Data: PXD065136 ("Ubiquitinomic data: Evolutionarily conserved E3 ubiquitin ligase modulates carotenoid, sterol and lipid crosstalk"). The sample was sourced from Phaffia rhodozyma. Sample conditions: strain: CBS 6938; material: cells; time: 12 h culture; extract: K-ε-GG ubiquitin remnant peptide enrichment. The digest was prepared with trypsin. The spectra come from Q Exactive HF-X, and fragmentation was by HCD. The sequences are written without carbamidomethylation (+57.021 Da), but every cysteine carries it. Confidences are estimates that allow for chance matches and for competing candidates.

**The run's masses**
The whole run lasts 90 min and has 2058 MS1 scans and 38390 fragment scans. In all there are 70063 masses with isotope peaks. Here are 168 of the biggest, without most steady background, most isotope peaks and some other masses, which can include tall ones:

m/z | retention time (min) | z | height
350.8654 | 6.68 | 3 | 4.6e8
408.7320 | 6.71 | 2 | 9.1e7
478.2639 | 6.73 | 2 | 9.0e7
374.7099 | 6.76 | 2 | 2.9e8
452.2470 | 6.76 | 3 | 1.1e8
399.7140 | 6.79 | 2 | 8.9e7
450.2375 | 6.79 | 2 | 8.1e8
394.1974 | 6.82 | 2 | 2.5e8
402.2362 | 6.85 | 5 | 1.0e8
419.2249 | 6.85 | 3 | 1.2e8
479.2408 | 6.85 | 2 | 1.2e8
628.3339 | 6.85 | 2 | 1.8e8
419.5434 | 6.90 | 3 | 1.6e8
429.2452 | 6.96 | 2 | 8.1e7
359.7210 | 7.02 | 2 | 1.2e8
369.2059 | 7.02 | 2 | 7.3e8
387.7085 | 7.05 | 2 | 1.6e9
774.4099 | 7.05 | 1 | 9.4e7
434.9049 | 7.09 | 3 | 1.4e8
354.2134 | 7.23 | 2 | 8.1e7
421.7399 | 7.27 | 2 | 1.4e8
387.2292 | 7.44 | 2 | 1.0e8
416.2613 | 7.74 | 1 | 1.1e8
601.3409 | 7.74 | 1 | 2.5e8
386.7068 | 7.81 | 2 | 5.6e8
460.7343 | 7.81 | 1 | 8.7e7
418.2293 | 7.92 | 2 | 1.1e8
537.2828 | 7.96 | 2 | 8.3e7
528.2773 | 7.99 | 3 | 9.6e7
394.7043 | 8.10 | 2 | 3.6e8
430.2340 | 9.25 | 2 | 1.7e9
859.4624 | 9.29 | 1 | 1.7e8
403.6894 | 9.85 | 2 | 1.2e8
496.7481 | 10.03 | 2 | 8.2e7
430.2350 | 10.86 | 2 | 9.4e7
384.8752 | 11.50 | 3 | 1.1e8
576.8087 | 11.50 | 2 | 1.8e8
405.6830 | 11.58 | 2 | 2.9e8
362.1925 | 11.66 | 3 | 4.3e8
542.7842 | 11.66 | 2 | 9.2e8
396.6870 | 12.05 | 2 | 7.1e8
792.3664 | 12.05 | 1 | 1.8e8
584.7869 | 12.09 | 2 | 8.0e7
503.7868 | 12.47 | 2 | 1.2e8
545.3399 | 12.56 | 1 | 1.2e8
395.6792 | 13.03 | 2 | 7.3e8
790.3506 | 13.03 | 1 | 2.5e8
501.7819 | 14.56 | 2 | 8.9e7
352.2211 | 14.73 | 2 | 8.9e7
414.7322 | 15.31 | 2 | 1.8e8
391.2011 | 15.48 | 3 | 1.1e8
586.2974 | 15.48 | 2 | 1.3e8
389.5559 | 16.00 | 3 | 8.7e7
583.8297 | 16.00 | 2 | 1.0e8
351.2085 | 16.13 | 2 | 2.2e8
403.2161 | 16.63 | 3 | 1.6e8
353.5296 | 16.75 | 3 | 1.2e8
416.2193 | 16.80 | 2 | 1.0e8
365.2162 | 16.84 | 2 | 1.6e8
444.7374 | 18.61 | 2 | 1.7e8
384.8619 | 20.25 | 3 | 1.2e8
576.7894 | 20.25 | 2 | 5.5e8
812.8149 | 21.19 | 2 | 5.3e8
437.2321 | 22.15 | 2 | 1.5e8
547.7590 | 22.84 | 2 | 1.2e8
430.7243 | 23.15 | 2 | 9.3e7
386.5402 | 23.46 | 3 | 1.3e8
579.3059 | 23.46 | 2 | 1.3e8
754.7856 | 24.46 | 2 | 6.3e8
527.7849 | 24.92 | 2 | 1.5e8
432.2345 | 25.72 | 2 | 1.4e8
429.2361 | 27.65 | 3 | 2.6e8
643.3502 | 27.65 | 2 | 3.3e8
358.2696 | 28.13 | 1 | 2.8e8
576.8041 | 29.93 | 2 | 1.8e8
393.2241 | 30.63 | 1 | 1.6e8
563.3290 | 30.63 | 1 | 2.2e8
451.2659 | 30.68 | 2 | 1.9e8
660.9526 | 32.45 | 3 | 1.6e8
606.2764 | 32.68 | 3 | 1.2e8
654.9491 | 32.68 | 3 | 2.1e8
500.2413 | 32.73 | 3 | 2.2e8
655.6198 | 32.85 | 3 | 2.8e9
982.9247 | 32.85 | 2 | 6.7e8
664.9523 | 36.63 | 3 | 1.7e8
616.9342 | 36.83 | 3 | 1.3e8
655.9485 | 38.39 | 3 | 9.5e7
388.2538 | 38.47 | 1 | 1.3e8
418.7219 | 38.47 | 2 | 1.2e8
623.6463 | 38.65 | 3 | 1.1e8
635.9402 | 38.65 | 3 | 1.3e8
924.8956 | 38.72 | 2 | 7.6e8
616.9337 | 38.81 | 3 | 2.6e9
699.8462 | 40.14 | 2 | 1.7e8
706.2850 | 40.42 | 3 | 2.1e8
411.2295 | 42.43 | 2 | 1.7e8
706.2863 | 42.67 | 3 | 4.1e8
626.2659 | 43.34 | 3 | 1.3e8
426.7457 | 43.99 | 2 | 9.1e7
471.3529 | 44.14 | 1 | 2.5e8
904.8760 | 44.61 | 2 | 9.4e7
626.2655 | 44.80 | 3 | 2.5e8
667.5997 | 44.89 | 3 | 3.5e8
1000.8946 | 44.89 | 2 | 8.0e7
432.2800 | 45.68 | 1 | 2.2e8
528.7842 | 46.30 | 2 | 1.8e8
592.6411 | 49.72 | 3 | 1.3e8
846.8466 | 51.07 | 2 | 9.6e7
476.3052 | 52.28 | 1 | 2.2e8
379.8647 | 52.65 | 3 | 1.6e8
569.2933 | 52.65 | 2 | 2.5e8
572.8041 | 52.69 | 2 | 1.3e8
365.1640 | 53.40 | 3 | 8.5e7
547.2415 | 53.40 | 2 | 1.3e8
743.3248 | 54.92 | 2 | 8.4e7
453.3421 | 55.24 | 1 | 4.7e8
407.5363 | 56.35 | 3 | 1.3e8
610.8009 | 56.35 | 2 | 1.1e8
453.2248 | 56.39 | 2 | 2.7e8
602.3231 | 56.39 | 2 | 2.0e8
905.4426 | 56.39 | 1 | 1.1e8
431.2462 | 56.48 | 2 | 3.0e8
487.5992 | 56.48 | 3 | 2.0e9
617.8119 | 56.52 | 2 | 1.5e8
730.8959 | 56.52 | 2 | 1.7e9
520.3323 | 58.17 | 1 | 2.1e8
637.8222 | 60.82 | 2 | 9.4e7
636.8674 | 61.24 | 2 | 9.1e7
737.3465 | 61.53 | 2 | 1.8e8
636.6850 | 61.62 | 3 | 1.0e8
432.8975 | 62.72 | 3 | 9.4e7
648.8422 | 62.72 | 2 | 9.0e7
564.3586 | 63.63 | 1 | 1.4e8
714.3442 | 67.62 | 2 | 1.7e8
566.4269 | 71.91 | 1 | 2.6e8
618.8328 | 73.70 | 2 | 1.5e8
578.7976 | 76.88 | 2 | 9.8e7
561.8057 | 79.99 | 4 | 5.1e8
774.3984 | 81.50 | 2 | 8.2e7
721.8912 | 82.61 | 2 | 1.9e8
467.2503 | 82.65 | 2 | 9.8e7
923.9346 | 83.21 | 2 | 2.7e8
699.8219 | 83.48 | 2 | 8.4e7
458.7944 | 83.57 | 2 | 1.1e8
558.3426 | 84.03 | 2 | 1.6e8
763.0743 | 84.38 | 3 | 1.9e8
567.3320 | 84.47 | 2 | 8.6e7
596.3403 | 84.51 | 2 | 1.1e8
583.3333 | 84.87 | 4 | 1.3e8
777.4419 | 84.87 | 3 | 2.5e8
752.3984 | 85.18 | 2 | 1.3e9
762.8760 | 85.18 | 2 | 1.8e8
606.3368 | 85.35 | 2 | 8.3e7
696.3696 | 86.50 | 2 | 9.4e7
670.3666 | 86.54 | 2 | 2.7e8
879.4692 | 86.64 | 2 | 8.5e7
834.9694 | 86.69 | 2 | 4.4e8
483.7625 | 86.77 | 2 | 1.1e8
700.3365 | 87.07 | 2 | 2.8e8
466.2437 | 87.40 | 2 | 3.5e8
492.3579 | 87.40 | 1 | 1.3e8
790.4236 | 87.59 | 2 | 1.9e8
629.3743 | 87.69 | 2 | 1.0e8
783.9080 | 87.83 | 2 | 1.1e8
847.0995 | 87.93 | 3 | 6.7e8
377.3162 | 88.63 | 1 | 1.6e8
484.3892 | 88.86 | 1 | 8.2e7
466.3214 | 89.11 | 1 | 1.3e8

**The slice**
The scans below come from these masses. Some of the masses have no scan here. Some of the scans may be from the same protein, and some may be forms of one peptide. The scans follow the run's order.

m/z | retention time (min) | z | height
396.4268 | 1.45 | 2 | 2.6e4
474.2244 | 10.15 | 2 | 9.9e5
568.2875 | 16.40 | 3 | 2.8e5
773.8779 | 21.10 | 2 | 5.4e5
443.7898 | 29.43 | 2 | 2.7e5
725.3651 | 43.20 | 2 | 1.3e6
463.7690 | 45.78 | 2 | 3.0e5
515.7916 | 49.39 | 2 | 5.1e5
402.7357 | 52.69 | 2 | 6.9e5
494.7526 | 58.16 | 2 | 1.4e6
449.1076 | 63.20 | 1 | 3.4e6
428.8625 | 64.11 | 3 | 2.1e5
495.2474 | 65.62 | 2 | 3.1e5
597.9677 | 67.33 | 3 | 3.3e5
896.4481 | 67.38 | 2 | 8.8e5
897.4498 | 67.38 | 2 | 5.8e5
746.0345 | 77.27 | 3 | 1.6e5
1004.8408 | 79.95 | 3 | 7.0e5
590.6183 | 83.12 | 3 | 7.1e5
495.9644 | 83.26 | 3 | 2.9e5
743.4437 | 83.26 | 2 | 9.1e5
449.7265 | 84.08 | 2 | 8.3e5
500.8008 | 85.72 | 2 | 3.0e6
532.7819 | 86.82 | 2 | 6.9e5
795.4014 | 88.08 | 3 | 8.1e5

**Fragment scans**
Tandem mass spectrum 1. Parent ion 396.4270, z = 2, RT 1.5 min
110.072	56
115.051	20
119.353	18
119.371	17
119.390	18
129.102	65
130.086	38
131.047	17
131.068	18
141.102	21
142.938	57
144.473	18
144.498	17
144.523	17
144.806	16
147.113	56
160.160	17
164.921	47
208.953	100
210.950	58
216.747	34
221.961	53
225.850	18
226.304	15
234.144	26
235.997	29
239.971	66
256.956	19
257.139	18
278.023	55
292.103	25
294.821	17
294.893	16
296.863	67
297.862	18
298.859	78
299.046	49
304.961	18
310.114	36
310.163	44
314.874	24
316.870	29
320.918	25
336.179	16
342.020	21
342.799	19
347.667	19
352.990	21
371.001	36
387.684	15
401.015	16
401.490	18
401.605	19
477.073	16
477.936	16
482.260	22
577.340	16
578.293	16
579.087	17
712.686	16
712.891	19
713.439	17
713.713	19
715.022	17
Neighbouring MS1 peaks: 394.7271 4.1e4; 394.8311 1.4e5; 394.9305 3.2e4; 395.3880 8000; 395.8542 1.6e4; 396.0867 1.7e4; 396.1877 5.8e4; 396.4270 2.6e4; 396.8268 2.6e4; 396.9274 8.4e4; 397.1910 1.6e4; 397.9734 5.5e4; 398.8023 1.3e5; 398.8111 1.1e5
Matched peaks: none made
Proposed peptides: none found

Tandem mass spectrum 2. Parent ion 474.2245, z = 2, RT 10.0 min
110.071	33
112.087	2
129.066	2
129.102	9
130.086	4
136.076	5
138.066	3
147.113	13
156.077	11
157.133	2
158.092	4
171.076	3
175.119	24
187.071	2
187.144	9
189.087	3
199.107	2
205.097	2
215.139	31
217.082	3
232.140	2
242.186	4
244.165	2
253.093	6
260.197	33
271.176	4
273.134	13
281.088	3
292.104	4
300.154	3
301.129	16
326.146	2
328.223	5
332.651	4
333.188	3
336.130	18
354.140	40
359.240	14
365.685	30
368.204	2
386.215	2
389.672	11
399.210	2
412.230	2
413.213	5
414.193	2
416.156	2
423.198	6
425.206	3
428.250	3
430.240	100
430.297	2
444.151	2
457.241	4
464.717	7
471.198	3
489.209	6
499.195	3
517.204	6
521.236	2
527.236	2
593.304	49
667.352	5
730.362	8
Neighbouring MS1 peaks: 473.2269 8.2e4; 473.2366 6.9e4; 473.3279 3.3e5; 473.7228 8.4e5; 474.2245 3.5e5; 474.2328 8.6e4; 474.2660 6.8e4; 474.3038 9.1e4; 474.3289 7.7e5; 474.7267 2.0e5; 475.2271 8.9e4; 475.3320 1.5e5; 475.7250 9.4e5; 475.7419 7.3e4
Matched peaks: y1 = 175.119; y2 = 232.140; y3 = 333.188; y4 = 430.240; y5 = 593.304; y6 = 730.362; y6^2 = 365.685; y7^2 = 423.198; b2 = 217.082; b3 = 354.140; b4 = 517.204; y1-NH3 = 158.092; y4-H2O = 412.230; y4-NH3 = 413.213; y7-H2O^2 = 414.193; b3-H2O = 336.130; b4-H2O = 499.195; a2 = 189.087; a3 = 326.146; a4 = 489.209; precursor-H2O^2 = 464.717; internal PT = 199.107; internal DH = 253.093; internal HY-CO = 273.134; internal HY = 301.129; internal DHY = 416.156; H immonium = 110.071; R-NH3 immonium = 112.087; Y immonium = 136.076
Proposed peptides:
* TDHYPTGR isolated at M+1: 99%

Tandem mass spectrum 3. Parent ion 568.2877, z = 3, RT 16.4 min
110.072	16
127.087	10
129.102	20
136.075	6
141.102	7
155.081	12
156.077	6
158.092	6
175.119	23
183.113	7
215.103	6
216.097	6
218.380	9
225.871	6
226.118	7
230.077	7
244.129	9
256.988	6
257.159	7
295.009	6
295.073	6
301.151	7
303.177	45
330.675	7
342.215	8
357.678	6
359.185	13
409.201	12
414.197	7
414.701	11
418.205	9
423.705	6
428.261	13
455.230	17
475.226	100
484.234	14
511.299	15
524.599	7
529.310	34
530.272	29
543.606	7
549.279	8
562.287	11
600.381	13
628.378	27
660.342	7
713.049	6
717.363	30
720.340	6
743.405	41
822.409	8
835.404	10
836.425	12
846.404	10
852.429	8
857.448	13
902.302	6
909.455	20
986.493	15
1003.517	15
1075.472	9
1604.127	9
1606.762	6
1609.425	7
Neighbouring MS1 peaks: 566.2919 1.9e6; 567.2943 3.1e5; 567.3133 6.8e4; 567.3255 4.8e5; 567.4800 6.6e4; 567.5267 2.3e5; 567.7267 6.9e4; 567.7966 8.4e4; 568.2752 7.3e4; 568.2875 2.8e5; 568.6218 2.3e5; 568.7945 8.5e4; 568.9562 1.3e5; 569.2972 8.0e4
Matched peaks: y1 = 175.119; y3 = 303.177; y4 = 418.205; y5 = 475.226; y6 = 717.363; y6^2 = 359.185; y7 = 846.404; y7^2 = 423.705; y9 = 1075.472; b3^2 = 158.092; b4 = 428.261; b5 = 529.310; b6 = 628.378; b7 = 743.405; b8 = 857.448; b9 = 986.493; y7-H2O^2 = 414.701; b5-H2O = 511.299; b13-H2O^2 = 720.340; a6 = 600.381; precursor-H2O^3 = 562.287; internal VD = 215.103; internal DN = 230.077
Proposed peptides:
* RASLTVDNEK[GG]GDGAR: 99%

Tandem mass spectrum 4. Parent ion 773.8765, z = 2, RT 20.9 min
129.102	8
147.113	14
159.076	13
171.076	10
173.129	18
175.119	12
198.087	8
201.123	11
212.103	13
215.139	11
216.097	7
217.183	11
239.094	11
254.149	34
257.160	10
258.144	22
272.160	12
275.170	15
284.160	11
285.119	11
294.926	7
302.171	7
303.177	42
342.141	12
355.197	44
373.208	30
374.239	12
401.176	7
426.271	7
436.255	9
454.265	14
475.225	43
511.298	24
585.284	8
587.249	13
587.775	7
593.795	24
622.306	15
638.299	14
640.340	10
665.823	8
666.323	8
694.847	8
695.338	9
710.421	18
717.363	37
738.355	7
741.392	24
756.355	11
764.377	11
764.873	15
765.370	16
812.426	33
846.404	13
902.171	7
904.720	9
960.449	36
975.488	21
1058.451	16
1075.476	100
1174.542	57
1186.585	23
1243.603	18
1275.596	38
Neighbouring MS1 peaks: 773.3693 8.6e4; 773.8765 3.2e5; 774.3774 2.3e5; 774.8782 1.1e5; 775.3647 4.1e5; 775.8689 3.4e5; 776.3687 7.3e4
Against scan 3, the neutral mass is about 156.10 Da lighter. Recurring here: that scan's y1, y3, y5, y6, y7 and y9. Shifted by that mass: scan 3's b4 to 272.160 (b3 here), b5 to 373.208 (b4 here).
Matched peaks: y1 = 175.119; y3 = 303.177; y5 = 475.225; y6 = 717.363; y7 = 846.404; y8 = 960.449; y9 = 1075.476; y10 = 1174.542; y10^2 = 587.775; y11 = 1275.596; y11^2 = 638.299; y12^2 = 694.847; y13^2 = 738.355; b2 = 159.076; b3 = 272.160; b4 = 373.208; y4-NH3 = 401.176; y9-NH3 = 1058.451; b3-H2O = 254.149; b4-H2O = 355.197; b5-H2O = 454.265; precursor-H2O^2 = 764.873; internal SL-CO = 173.129; internal SL = 201.123; internal LT = 215.139; internal SLT-H2O = 284.160; internal SLT = 302.171; precursor-H2O^2 isotope = 765.370
Proposed peptides:
* ASLTVDNEK[GG]GDGAR: 99%

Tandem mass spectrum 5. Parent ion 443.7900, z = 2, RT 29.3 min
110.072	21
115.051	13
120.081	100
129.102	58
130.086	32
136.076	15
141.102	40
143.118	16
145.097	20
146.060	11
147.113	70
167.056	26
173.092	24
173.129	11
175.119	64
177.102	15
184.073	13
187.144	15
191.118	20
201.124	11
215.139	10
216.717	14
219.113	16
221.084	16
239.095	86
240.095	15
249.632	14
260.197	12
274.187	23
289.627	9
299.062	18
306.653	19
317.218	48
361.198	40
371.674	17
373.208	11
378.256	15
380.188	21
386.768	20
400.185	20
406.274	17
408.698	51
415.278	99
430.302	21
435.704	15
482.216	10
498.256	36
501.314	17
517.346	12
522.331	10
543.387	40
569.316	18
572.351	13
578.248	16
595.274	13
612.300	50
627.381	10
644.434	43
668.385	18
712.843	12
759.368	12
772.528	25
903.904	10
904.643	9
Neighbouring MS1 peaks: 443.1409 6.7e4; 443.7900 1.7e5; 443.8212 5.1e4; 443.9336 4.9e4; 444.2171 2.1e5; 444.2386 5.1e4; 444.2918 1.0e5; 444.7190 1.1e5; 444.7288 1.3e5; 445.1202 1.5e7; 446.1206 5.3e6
Matched peaks: y1 = 147.113; y2 = 260.197; y3 = 317.218; y4 = 430.302; y5 = 543.387; y6 = 644.434; b5 = 627.381; y1-H2O = 129.102; y1-NH3 = 130.086
Proposed peptides:
* K[GG]TLIGIK: 99%

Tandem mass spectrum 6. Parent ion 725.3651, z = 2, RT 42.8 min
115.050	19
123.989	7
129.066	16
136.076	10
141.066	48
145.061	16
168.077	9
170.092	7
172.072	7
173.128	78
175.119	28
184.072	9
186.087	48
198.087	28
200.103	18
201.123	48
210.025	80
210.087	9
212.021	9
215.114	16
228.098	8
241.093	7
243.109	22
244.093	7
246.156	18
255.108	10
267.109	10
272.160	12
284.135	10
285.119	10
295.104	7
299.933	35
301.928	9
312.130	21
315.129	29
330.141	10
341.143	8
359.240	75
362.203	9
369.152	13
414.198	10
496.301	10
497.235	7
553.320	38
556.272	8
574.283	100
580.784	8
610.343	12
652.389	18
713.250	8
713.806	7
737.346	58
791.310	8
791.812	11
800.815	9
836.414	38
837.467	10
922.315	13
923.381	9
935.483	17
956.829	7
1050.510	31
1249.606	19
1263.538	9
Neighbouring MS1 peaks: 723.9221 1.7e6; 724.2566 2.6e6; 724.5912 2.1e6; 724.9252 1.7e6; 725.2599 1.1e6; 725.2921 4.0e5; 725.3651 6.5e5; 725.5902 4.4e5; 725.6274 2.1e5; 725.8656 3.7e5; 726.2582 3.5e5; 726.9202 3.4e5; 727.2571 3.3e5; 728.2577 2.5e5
Matched peaks: y3 = 362.203; y5 = 574.283; y6 = 737.346; y7 = 836.414; y8 = 935.483; y9 = 1050.510; y11 = 1249.606; b2 = 201.123; b3 = 272.160; y5-H2O = 556.272; y10-H2O^2 = 580.784; b5-H2O = 497.235; a2 = 173.128; internal AQD = 315.129; internal PDQ = 341.143; internal VAQD = 414.198; Y immonium = 136.076
Proposed peptides:
* TVAQDVVYPDQSK: 99%

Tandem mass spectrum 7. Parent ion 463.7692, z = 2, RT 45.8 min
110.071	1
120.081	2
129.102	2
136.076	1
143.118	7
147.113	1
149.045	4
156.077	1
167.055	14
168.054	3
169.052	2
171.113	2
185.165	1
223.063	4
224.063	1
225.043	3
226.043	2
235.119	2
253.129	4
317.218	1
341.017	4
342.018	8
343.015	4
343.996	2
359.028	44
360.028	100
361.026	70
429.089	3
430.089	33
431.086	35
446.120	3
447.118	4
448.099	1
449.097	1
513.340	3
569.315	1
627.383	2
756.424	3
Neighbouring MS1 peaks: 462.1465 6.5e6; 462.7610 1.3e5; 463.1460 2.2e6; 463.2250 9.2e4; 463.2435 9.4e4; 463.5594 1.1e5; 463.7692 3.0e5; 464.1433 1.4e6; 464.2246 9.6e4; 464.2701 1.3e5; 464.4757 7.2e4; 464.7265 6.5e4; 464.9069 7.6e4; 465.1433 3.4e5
Matched peaks: y1 = 147.113; y3 = 317.218; y5 = 513.340; y6 = 627.383; y7 = 756.424; b2 = 171.113; y1-H2O = 129.102; a2 = 143.118
Proposed peptides:
* GLENPVGIK: 80%

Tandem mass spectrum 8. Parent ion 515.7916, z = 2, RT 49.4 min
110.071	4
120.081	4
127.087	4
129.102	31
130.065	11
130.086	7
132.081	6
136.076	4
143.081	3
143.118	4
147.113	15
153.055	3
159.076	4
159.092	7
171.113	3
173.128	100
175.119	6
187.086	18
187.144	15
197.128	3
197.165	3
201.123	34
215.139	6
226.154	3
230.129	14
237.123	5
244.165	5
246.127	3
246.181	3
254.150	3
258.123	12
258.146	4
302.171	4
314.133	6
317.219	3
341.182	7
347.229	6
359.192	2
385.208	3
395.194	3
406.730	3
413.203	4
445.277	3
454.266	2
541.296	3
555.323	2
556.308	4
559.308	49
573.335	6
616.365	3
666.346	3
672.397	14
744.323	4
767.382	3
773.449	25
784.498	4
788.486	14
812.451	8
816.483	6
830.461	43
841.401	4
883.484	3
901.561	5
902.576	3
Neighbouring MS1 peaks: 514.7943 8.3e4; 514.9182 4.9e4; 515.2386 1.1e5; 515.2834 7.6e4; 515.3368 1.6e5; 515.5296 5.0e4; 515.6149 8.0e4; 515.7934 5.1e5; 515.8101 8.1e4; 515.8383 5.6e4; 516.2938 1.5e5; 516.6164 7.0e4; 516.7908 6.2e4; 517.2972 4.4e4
Matched peaks: y1 = 147.113; y2 = 246.181; y3 = 347.229; y5 = 559.308; y6 = 672.397; y8 = 830.461; b2 = 201.123; b3 = 258.146; b4 = 359.192; y1-H2O = 129.102; y1-NH3 = 130.086; y5-H2O = 541.296; y8-H2O = 812.451; y8-H2O^2 = 406.730; b4-H2O = 341.182; b5-H2O = 454.266; b7-H2O = 666.346; a2 = 173.128; internal LG-CO = 143.118; internal GT = 159.076; internal LG = 171.113; internal TI-CO = 187.144; internal TI-H2O = 197.128; internal TI = 215.139; internal PDT = 314.133; internal PDTV = 413.203
Proposed peptides:
* SLGTIPDTVK: 95%

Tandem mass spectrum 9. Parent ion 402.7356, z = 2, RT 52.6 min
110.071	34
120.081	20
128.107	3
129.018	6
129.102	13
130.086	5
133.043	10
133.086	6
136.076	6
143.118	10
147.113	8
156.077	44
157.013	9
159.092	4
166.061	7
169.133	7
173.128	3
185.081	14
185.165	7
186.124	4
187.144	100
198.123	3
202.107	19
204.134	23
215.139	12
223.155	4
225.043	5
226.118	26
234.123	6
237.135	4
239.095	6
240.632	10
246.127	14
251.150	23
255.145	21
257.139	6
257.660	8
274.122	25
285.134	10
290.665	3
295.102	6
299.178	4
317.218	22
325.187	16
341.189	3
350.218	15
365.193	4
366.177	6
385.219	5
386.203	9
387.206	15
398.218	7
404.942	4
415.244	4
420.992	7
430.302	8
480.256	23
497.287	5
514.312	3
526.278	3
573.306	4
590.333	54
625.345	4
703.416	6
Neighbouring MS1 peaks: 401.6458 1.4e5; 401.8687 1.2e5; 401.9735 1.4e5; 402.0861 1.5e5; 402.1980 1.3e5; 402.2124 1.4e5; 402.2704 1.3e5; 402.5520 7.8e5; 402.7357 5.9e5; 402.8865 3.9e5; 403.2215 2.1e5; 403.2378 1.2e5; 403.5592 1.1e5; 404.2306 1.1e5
Matched peaks: y1 = 147.113; y2 = 204.134; y3 = 317.218; y4 = 430.302; y5 = 590.333; y6 = 703.416; b2 = 215.139; y1-H2O = 129.102; y1-NH3 = 130.086; y2-H2O = 186.124; y5-NH3 = 573.306; a2 = 187.144; internal LCL = 387.206; C(cam) immonium = 133.043
Proposed peptides:
* TLCLLGK: 99%

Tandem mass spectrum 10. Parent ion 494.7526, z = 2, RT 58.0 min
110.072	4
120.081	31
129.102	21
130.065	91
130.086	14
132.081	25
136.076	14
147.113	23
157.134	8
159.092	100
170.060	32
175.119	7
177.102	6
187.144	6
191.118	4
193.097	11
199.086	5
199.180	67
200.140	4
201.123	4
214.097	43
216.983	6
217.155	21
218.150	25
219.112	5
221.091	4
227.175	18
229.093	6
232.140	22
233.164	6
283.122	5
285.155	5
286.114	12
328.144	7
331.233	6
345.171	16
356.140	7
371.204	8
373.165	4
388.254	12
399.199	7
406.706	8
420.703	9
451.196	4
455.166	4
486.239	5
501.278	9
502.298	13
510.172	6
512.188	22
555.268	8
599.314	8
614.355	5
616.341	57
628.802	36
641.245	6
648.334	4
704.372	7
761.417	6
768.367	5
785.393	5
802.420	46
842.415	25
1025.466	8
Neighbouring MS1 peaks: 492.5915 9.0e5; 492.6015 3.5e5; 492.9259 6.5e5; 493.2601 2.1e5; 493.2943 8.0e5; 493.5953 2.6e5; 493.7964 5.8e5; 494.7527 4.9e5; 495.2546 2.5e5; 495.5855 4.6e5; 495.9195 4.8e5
Matched peaks: y1 = 147.113; y2 = 218.150; y3 = 331.233; y4 = 388.254; y5 = 502.298; y6 = 616.341; y7 = 802.420; b2 = 373.165; y1-H2O = 129.102; y1-NH3 = 130.086; y2-H2O = 200.140; y2-NH3 = 201.123; y6-NH3 = 599.314; y7-NH3 = 785.393; b5-NH3 = 641.245; a2 = 345.171; precursor-NH3^2 = 486.239; internal NGL = 285.155; internal NNG = 286.114; internal NNGL = 399.199; W immonium = 159.092
Proposed peptides:
* WWNNGLAK: 99%

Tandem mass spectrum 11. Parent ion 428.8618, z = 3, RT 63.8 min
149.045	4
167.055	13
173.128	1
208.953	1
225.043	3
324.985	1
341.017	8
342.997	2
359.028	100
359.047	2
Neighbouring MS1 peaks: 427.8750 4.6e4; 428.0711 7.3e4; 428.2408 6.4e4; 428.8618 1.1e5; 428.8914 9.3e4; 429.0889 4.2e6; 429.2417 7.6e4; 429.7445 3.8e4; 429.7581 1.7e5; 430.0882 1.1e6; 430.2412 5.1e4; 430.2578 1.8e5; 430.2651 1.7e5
Matched peaks: none made
Proposed peptides:
* YHPFFDEAMK: 60%

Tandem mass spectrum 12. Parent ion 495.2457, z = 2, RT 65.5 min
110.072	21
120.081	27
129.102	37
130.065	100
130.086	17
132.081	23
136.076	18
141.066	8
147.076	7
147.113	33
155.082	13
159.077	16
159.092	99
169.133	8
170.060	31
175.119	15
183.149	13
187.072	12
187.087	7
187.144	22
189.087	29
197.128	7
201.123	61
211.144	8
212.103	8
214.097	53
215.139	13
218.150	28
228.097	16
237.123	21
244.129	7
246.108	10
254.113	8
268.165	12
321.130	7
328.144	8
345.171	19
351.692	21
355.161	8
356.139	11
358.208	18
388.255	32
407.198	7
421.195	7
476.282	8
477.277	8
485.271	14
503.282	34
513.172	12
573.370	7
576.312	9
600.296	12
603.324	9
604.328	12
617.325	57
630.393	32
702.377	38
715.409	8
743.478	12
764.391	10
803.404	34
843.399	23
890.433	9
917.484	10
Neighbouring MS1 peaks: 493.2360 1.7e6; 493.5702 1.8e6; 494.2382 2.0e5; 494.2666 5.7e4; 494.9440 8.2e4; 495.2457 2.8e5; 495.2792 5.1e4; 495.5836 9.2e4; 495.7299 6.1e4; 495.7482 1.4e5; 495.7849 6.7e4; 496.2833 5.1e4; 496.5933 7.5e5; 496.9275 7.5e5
Against scan 10, the neutral mass is about 0.99 Da heavier. Shared peaks include that scan's y1, y2 and y4. Moved by the same mass: scan 10's y5 to 503.282, y6 to 617.325, y7 to 803.404.
Matched peaks: y1 = 147.113; y2 = 218.150; y4 = 388.255; y5 = 503.282; y6 = 617.325; y7 = 803.404; y1-H2O = 129.102; y1-NH3 = 130.086; y2-NH3 = 201.123; y6-NH3 = 600.296; a2 = 345.171; W immonium = 159.092
Proposed peptides:
* WWNN[Deamidated]GLAK: 98%

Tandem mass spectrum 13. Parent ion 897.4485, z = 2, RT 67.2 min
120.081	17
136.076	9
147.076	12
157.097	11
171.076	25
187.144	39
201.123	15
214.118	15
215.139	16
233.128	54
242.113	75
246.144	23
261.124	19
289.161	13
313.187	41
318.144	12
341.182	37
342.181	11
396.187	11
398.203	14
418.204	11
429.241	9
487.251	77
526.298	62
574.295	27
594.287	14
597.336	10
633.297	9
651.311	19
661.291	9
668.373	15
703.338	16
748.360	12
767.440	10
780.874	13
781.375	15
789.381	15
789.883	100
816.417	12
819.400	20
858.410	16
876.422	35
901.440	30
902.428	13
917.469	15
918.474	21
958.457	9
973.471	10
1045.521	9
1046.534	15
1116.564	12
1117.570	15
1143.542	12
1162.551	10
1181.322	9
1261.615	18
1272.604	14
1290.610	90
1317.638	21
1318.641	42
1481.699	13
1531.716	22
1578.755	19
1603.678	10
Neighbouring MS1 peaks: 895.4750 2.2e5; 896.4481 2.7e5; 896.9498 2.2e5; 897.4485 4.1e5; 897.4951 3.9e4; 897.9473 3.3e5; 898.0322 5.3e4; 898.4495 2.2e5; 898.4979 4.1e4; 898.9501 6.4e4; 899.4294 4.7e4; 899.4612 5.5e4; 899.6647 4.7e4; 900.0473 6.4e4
Matched peaks: y2 = 289.161; y3 = 418.204; y5 = 574.295; y6 = 703.338; y7 = 816.417; y8 = 917.469; y9 = 1045.521; y10 = 1116.564; y13 = 1317.638; y15^2 = 789.381; b2 = 215.139; y15-NH3^2 = 780.874; b10-H2O = 958.457; a2 = 187.144; Y immonium = 136.076; y15-NH3^2 isotope = 781.375; y15^2 isotope = 789.883; y8 isotope = 918.474; y10 isotope = 1117.570; y13 isotope = 1318.641
Proposed peptides:
* TLPYGGSAQTLEGVENR isolated at M+2: 99%

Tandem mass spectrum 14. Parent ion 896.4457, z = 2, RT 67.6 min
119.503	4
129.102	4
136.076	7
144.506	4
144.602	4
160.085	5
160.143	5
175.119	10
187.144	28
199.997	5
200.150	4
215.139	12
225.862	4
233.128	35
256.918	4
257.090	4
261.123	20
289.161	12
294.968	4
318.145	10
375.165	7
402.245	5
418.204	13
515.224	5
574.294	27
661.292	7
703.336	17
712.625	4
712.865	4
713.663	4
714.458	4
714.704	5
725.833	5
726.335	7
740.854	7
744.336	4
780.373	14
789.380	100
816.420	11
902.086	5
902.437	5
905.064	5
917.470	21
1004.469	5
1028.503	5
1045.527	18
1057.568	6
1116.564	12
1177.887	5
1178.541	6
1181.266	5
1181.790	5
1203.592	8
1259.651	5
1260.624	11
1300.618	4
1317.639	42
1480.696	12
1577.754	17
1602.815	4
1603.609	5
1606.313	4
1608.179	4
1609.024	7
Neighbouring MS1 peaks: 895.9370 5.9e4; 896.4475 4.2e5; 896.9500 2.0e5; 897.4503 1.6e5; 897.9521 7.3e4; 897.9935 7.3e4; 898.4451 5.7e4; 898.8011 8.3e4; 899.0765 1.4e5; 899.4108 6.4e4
Matched peaks: y1 = 175.119; y2 = 289.161; y3 = 418.204; y5 = 574.294; y6 = 703.336; y7 = 816.420; y8 = 917.470; y9 = 1045.527; y10 = 1116.564; y11 = 1203.592; y12 = 1260.624; y13 = 1317.639; y14 = 1480.696; y14^2 = 740.854; y15 = 1577.754; y15^2 = 789.380; b2 = 215.139; y9-NH3 = 1028.503; y13-NH3 = 1300.618; y15-H2O^2 = 780.373; a2 = 187.144; internal PY-CO = 233.128; internal PY = 261.123; internal PYG = 318.145; internal PYGG = 375.165; Y immonium = 136.076
Proposed peptides:
* TLPYGGSAQTLEGVENR: 99%

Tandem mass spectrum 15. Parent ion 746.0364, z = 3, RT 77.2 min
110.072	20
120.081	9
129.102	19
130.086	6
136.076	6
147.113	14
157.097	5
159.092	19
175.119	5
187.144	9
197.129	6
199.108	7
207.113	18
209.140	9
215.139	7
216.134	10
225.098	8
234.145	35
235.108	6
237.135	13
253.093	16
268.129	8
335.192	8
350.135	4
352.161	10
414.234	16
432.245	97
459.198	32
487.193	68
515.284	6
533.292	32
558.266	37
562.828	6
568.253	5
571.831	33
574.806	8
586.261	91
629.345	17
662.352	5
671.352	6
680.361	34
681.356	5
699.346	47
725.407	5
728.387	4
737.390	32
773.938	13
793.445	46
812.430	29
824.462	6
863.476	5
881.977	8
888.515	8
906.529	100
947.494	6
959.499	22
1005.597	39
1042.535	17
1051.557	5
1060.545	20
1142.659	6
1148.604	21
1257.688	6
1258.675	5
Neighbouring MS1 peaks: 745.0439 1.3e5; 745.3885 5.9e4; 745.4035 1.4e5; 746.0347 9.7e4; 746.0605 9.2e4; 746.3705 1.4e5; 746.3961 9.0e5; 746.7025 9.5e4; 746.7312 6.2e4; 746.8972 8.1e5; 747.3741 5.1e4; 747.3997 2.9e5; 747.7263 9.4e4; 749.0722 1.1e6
Matched peaks: y1 = 175.119; y6 = 863.476; y6^2 = 432.245; y8 = 1051.557; y9 = 1148.604; y9^2 = 574.806; b2 = 215.139; y7-NH3 = 947.494; b2-H2O = 197.129; a2 = 187.144; F immonium = 120.081; W immonium = 159.092
Proposed peptides:
* LTASDPSETWPSTGEIK[GG]FR: 90%
Looks chimeric with: SFDHVILFTPTSK (2+, m/z 746.40): y1 = 147.113; y2 = 234.145; b2 = 235.108; y3 = 335.192; b3 = 350.135; b4 = 487.193; y5 = 533.292; b5 = 586.261; y6 = 680.361; b6 = 699.346; y7 = 793.445; b7 = 812.430; y8 = 906.529; b8 = 959.499; y9 = 1005.597; b9 = 1060.545; y10 = 1142.659; y11 = 1257.688

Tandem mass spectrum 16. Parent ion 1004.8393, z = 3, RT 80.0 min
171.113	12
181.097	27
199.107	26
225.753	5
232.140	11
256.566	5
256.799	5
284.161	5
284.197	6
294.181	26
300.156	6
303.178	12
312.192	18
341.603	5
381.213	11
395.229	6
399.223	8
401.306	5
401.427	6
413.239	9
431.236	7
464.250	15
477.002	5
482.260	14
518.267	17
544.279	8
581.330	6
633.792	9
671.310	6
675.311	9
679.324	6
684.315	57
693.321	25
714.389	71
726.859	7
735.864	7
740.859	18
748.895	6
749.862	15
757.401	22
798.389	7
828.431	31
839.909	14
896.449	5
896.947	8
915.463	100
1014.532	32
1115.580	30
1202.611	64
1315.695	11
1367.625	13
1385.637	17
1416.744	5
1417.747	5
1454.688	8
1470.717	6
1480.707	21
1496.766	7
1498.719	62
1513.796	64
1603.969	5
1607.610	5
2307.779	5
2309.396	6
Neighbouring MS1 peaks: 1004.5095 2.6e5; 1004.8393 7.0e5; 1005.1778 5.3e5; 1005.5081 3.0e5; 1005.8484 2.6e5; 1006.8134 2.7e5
Matched peaks: y2 = 232.140; y3 = 303.178; y4 = 431.236; y5 = 518.267; y7 = 714.389; y8 = 828.431; y9 = 915.463; y10 = 1014.532; y11 = 1115.580; y12 = 1202.611; y13 = 1315.695; y14 = 1416.744; y15 = 1513.796; y15^2 = 757.401; b2 = 199.107; b3 = 300.156; b4 = 413.239; b5 = 544.279; b14 = 1385.637; b14^2 = 693.321; b15 = 1498.719; b15^2 = 749.862; b16^2 = 798.389; y15-NH3 = 1496.766; y15-NH3^2 = 748.895; b2-H2O = 181.097; b4-H2O = 395.229; b13-H2O^2 = 633.792; b14-H2O = 1367.625; b14-H2O^2 = 684.315; b15-H2O = 1480.707; b15-H2O^2 = 740.859; b17-H2O^2 = 839.909; b18-H2O^2 = 896.449; a2 = 171.113; a15 = 1470.717; internal PVS = 284.161; internal PTL-H2O = 294.181; internal PTL = 312.192; internal PTIS = 399.223; b18-H2O^2 isotope = 896.947; y14 isotope = 1417.747
Proposed peptides:
* TPTLMSPTHSSSGTIPTISTVSNPVSQAGR isolated at M+1: 99%

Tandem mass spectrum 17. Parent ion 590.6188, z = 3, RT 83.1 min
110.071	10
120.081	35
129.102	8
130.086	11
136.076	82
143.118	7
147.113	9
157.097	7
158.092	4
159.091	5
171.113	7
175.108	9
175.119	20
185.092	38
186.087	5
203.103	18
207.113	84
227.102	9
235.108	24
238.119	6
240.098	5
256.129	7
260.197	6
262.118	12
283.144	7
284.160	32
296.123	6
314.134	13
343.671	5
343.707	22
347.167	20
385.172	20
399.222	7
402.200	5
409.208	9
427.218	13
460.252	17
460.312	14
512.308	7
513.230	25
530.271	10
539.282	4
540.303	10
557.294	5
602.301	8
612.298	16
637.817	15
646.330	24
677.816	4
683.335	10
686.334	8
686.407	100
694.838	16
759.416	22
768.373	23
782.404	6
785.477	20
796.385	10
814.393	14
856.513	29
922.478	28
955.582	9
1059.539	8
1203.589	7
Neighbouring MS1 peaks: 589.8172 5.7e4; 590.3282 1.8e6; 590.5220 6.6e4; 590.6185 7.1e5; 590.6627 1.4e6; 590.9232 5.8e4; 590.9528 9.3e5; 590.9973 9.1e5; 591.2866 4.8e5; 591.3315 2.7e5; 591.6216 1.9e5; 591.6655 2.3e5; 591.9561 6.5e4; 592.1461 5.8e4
Matched peaks: y1 = 175.119; y3 = 347.167; y4 = 460.252; y5 = 646.330; y6 = 759.416; y7 = 922.478; y8 = 1059.539; y8^2 = 530.271; y10 = 1203.589; y10^2 = 602.301; y11^2 = 637.817; y12^2 = 694.838; y13^2 = 768.373; b2 = 235.108; y1-NH3 = 158.092; a2 = 207.113; internal IG-CO = 143.118; internal IG = 171.113; internal NA = 186.087; internal FN = 262.118; H immonium = 110.071; F immonium = 120.081; Y immonium = 136.076; W immonium = 159.091
Proposed peptides:
* AYFNAGSHYLWIGDR: 99%
Looks chimeric with: TTVPSAEQVAVPESLLK (3+, m/z 590.33): y1 = 147.113; b2 = 203.103; y2 = 260.197; b4 = 399.222; y4 = 460.312; b6 = 557.294; b7 = 686.334; y6 = 686.407; y7 = 785.477; b8 = 814.393; y8 = 856.513; y9 = 955.582

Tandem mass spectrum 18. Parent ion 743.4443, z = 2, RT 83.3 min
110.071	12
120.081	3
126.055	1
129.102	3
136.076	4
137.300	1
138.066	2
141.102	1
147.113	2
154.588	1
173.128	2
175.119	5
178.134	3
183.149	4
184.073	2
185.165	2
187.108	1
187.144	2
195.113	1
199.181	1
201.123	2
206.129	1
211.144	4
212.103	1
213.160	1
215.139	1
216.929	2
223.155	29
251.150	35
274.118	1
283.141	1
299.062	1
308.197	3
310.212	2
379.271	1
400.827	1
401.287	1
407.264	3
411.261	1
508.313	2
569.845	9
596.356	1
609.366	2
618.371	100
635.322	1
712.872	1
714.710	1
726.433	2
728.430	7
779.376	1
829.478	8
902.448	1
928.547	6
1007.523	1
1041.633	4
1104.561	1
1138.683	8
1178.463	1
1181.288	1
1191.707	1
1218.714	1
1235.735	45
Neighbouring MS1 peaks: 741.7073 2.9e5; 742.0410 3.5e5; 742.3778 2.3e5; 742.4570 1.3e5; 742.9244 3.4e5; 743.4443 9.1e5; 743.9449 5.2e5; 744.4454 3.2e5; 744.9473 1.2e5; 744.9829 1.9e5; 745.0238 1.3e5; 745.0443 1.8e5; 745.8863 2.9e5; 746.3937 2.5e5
Matched peaks: y1 = 175.119; y3 = 401.287; y6 = 728.430; y7 = 829.478; y8 = 928.547; y9 = 1041.633; y10 = 1138.683; y10^2 = 569.845; y11 = 1235.735; y11^2 = 618.371; b2 = 251.150; y11-NH3 = 1218.714; y11-H2O^2 = 609.366; a2 = 223.155; internal VT-CO = 173.128; internal LP-CO = 183.149; internal LV-CO = 185.165; internal PP = 195.113; internal VT = 201.123; internal LP = 211.144; internal LV = 213.160; internal LPP = 308.197; internal PLV = 310.212; internal PPLV = 407.264; internal PLVT = 411.261; internal PPLVT = 508.313; H immonium = 110.071
Proposed peptides:
* HLPPLVTPTEILR: 99%

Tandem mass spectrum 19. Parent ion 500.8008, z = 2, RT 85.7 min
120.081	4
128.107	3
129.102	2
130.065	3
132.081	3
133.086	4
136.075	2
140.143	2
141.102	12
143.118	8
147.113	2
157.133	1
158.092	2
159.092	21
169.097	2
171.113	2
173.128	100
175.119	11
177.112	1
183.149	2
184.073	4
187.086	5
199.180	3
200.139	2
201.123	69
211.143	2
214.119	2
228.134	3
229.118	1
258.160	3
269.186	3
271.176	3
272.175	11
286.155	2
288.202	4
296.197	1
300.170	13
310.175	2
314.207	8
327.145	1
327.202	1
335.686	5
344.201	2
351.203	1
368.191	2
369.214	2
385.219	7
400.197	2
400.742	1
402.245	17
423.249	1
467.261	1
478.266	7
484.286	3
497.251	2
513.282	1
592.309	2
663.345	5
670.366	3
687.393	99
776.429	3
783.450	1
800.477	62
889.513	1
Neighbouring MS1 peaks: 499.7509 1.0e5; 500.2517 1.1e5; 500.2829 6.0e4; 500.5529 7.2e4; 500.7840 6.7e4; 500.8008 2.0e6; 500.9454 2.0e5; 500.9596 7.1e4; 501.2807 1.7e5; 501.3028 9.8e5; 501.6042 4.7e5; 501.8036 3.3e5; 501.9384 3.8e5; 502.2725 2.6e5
Matched peaks: y1 = 175.119; y2 = 288.202; y3 = 402.245; y5 = 687.393; y5^2 = 344.201; y6 = 800.477; y6^2 = 400.742; b2 = 201.123; b3 = 314.207; y1-NH3 = 158.092; y2-NH3 = 271.176; y3-NH3 = 385.219; y4-NH3 = 484.286; y5-NH3 = 670.366; y5-NH3^2 = 335.686; y6-NH3 = 783.450; b3-H2O = 296.197; a2 = 173.128; internal NL-CO = 200.139; internal VN = 214.119; internal NL = 228.134; internal WV-CO = 258.160; internal LW-CO = 272.175; internal WV = 286.155; internal LW = 300.170; internal VNL = 327.202; internal WVN = 400.197; internal LWVN = 513.282; W immonium = 159.092
Proposed peptides:
* SLLWVNLR: 70%

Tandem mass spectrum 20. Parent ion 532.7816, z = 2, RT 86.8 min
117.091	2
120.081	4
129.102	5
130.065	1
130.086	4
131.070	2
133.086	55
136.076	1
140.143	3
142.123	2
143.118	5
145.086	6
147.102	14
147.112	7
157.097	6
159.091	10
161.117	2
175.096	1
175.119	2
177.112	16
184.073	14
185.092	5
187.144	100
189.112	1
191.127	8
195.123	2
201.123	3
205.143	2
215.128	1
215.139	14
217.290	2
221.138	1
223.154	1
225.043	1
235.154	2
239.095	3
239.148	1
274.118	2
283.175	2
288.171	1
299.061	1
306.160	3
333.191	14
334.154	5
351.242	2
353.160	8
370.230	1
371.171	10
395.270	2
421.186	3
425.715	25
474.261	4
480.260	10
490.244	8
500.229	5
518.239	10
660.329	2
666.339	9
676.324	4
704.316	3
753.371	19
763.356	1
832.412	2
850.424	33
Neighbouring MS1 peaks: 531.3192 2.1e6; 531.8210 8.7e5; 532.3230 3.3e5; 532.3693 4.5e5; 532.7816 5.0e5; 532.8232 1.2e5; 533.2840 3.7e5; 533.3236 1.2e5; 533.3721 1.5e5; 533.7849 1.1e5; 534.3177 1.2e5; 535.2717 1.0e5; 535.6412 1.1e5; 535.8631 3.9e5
Matched peaks: y1 = 147.112; y2 = 333.191; y3 = 480.260; y4 = 666.339; y5 = 753.371; y6 = 850.424; y6^2 = 425.715; b2 = 215.139; y1-H2O = 129.102; y1-NH3 = 130.086; y6-H2O = 832.412; a2 = 187.144; internal PS-CO = 157.097; internal PS = 185.092; internal SW = 274.118; internal WF-CO = 306.160; internal WF = 334.154; internal PSW-H2O = 353.160; internal PSW = 371.171; internal SWF = 421.186; internal PSWF = 518.239; internal PSWFW = 704.316; F immonium = 120.081; W immonium = 159.091
Proposed peptides:
* TLPSWFWK: 99%

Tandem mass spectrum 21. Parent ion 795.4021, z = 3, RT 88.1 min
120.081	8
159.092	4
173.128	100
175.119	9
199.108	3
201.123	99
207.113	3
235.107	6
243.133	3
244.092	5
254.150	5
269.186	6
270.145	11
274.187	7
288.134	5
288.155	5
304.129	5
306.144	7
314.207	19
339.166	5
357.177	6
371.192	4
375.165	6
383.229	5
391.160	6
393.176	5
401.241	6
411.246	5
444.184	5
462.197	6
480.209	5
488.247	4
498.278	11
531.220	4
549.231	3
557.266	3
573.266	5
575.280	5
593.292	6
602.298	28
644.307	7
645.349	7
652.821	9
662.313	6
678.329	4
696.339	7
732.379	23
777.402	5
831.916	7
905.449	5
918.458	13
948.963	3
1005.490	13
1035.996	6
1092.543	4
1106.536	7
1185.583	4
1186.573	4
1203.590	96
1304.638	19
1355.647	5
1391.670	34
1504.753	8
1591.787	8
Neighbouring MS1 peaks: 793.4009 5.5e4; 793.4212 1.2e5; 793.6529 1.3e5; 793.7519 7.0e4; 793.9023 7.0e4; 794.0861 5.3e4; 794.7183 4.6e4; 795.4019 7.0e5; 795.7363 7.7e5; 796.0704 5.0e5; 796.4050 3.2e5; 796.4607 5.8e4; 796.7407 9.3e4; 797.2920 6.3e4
Matched peaks: y1 = 175.119; y2 = 274.187; y3 = 411.246; y4 = 498.278; y5 = 645.349; y6 = 732.379; y7 = 918.458; y8 = 1005.490; y9 = 1106.536; y10 = 1203.590; y10^2 = 602.298; y11 = 1304.638; y11^2 = 652.821; y12 = 1391.670; y12^2 = 696.339; y13 = 1504.753; y14 = 1591.787; y15^2 = 831.916; y16^2 = 905.449; y17^2 = 948.963; y19^2 = 1035.996; y20^2 = 1092.543; b2 = 201.123; b3 = 314.207; b4 = 401.241; y10-H2O = 1185.583; y10-NH3 = 1186.573; y10-H2O^2 = 593.292; y11-NH3^2 = 644.307; b4-H2O = 383.229; a2 = 173.128; internal TP = 199.108; internal SF-CO = 207.113; internal SF = 235.107; internal LSS-H2O = 270.145; internal SFA-H2O = 288.134; internal LSS = 288.155; internal SFA = 306.144; internal TSW = 375.165; internal SSFA = 393.176; internal TSWS = 462.197; F immonium = 120.081; W immonium = 159.092
Proposed peptides:
* SLLSSSFASLSTPTSWSFSHVR: 99%

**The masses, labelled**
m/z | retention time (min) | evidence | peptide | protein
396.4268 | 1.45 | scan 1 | unknown | -
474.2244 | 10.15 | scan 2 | TDHYPTGR isolated at M+1 | Inositol hexakisphosphate-domain-containing protein (A0A0F7SLK0)
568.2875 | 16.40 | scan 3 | RASLTVDNEK[GG]GDGAR | Peroxisomal biogenesis protein (Peroxin) (A0A0F7SEH0)
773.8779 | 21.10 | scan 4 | ASLTVDNEK[GG]GDGAR | Peroxisomal biogenesis protein (Peroxin) (A0A0F7SEH0)
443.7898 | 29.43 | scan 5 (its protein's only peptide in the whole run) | K[GG]TLIGIK | Dna repair protein rad51 (A0A0F7SGB1) (rests on one peptide)
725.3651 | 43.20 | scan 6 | TVAQDVVYPDQSK | Phospho-2-dehydro-3-deoxyheptonate aldolase (A0A0F7SSA5)
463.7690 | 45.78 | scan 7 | GLENPVGIK (uncertain) | Phospho-2-dehydro-3-deoxyheptonate aldolase (A0A0F7SSA5), if the peptide is right
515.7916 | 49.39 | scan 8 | SLGTIPDTVK | Mitochondrial hypoxia responsive domain protein (A0A0F7SUU4)
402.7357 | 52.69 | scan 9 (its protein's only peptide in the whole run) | TLCLLGK | Uncharacterized conserved protein (A0A0F7SSR0) (rests on one peptide)
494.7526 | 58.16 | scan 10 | WWNNGLAK | Mitochondrial hypoxia responsive domain protein (A0A0F7SUU4)
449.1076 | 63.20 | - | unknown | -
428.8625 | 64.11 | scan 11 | YHPFFDEAMK (uncertain) | Mitochondrial hypoxia responsive domain protein (A0A0F7SUU4), if the peptide is right
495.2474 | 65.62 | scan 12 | WWNN[Deamidated]GLAK | Mitochondrial hypoxia responsive domain protein (A0A0F7SUU4)
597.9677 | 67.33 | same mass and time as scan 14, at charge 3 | TLPYGGSAQTLEGVENR | Inositol hexakisphosphate-domain-containing protein (A0A0F7SLK0)
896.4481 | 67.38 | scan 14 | TLPYGGSAQTLEGVENR | Inositol hexakisphosphate-domain-containing protein (A0A0F7SLK0)
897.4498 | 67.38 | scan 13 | TLPYGGSAQTLEGVENR isolated at M+2 | Inositol hexakisphosphate-domain-containing protein (A0A0F7SLK0)
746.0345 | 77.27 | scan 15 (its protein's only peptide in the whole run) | LTASDPSETWPSTGEIK[GG]FR | Multidrug resistance-associated protein/mitoxantrone resistance protein, ABC superfamily (A0A0F7SJF1) (rests on one peptide)
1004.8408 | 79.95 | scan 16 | TPTLMSPTHSSSGTIPTISTVSNPVSQAGR isolated at M+1 | Inositol hexakisphosphate-domain-containing protein (A0A0F7SLK0)
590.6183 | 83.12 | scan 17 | AYFNAGSHYLWIGDR | Phospho-2-dehydro-3-deoxyheptonate aldolase (A0A0F7SSA5)
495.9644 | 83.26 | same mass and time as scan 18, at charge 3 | HLPPLVTPTEILR | Phospho-2-dehydro-3-deoxyheptonate aldolase (A0A0F7SSA5)
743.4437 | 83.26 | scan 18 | HLPPLVTPTEILR | Phospho-2-dehydro-3-deoxyheptonate aldolase (A0A0F7SSA5)
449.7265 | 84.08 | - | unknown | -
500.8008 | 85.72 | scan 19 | SLLWVNLR (uncertain) | Inositol hexakisphosphate-domain-containing protein (A0A0F7SLK0), if the peptide is right
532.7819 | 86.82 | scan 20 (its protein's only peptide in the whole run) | TLPSWFWK | Triglyceride lipase-cholesterol esterase (A0A0F7SLY5) (rests on one peptide)
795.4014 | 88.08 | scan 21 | SLLSSSFASLSTPTSWSFSHVR | Phospho-2-dehydro-3-deoxyheptonate aldolase (A0A0F7SSA5)

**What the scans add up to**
- Scans 2, 13, 14 and 16: 3 peptides of Inositol hexakisphosphate-domain-containing protein (A0A0F7SLK0, Phaffia rhodozyma). These scans cover residues 43-50, 135-151 and 295-324 of its 1388 residues. Scan 19 may belong here too.
- Scans 3 and 4: 2 peptides of Peroxisomal biogenesis protein (Peroxin) (A0A0F7SEH0, Phaffia rhodozyma). These scans cover residues 179-193 of its 253 residues.
- Scans 6, 17, 18 and 21: 4 peptides of Phospho-2-dehydro-3-deoxyheptonate aldolase (A0A0F7SSA5, Phaffia rhodozyma). These scans cover residues 16-28, 38-50, 171-192 and 287-301 of its 531 residues. Scan 7 may belong here too.
- Scans 8, 10 and 12: 2 peptides of Mitochondrial hypoxia responsive domain protein (A0A0F7SUU4, Phaffia rhodozyma). These scans cover residues 47-54 and 120-129 of its 239 residues. Scan 11 may belong here too.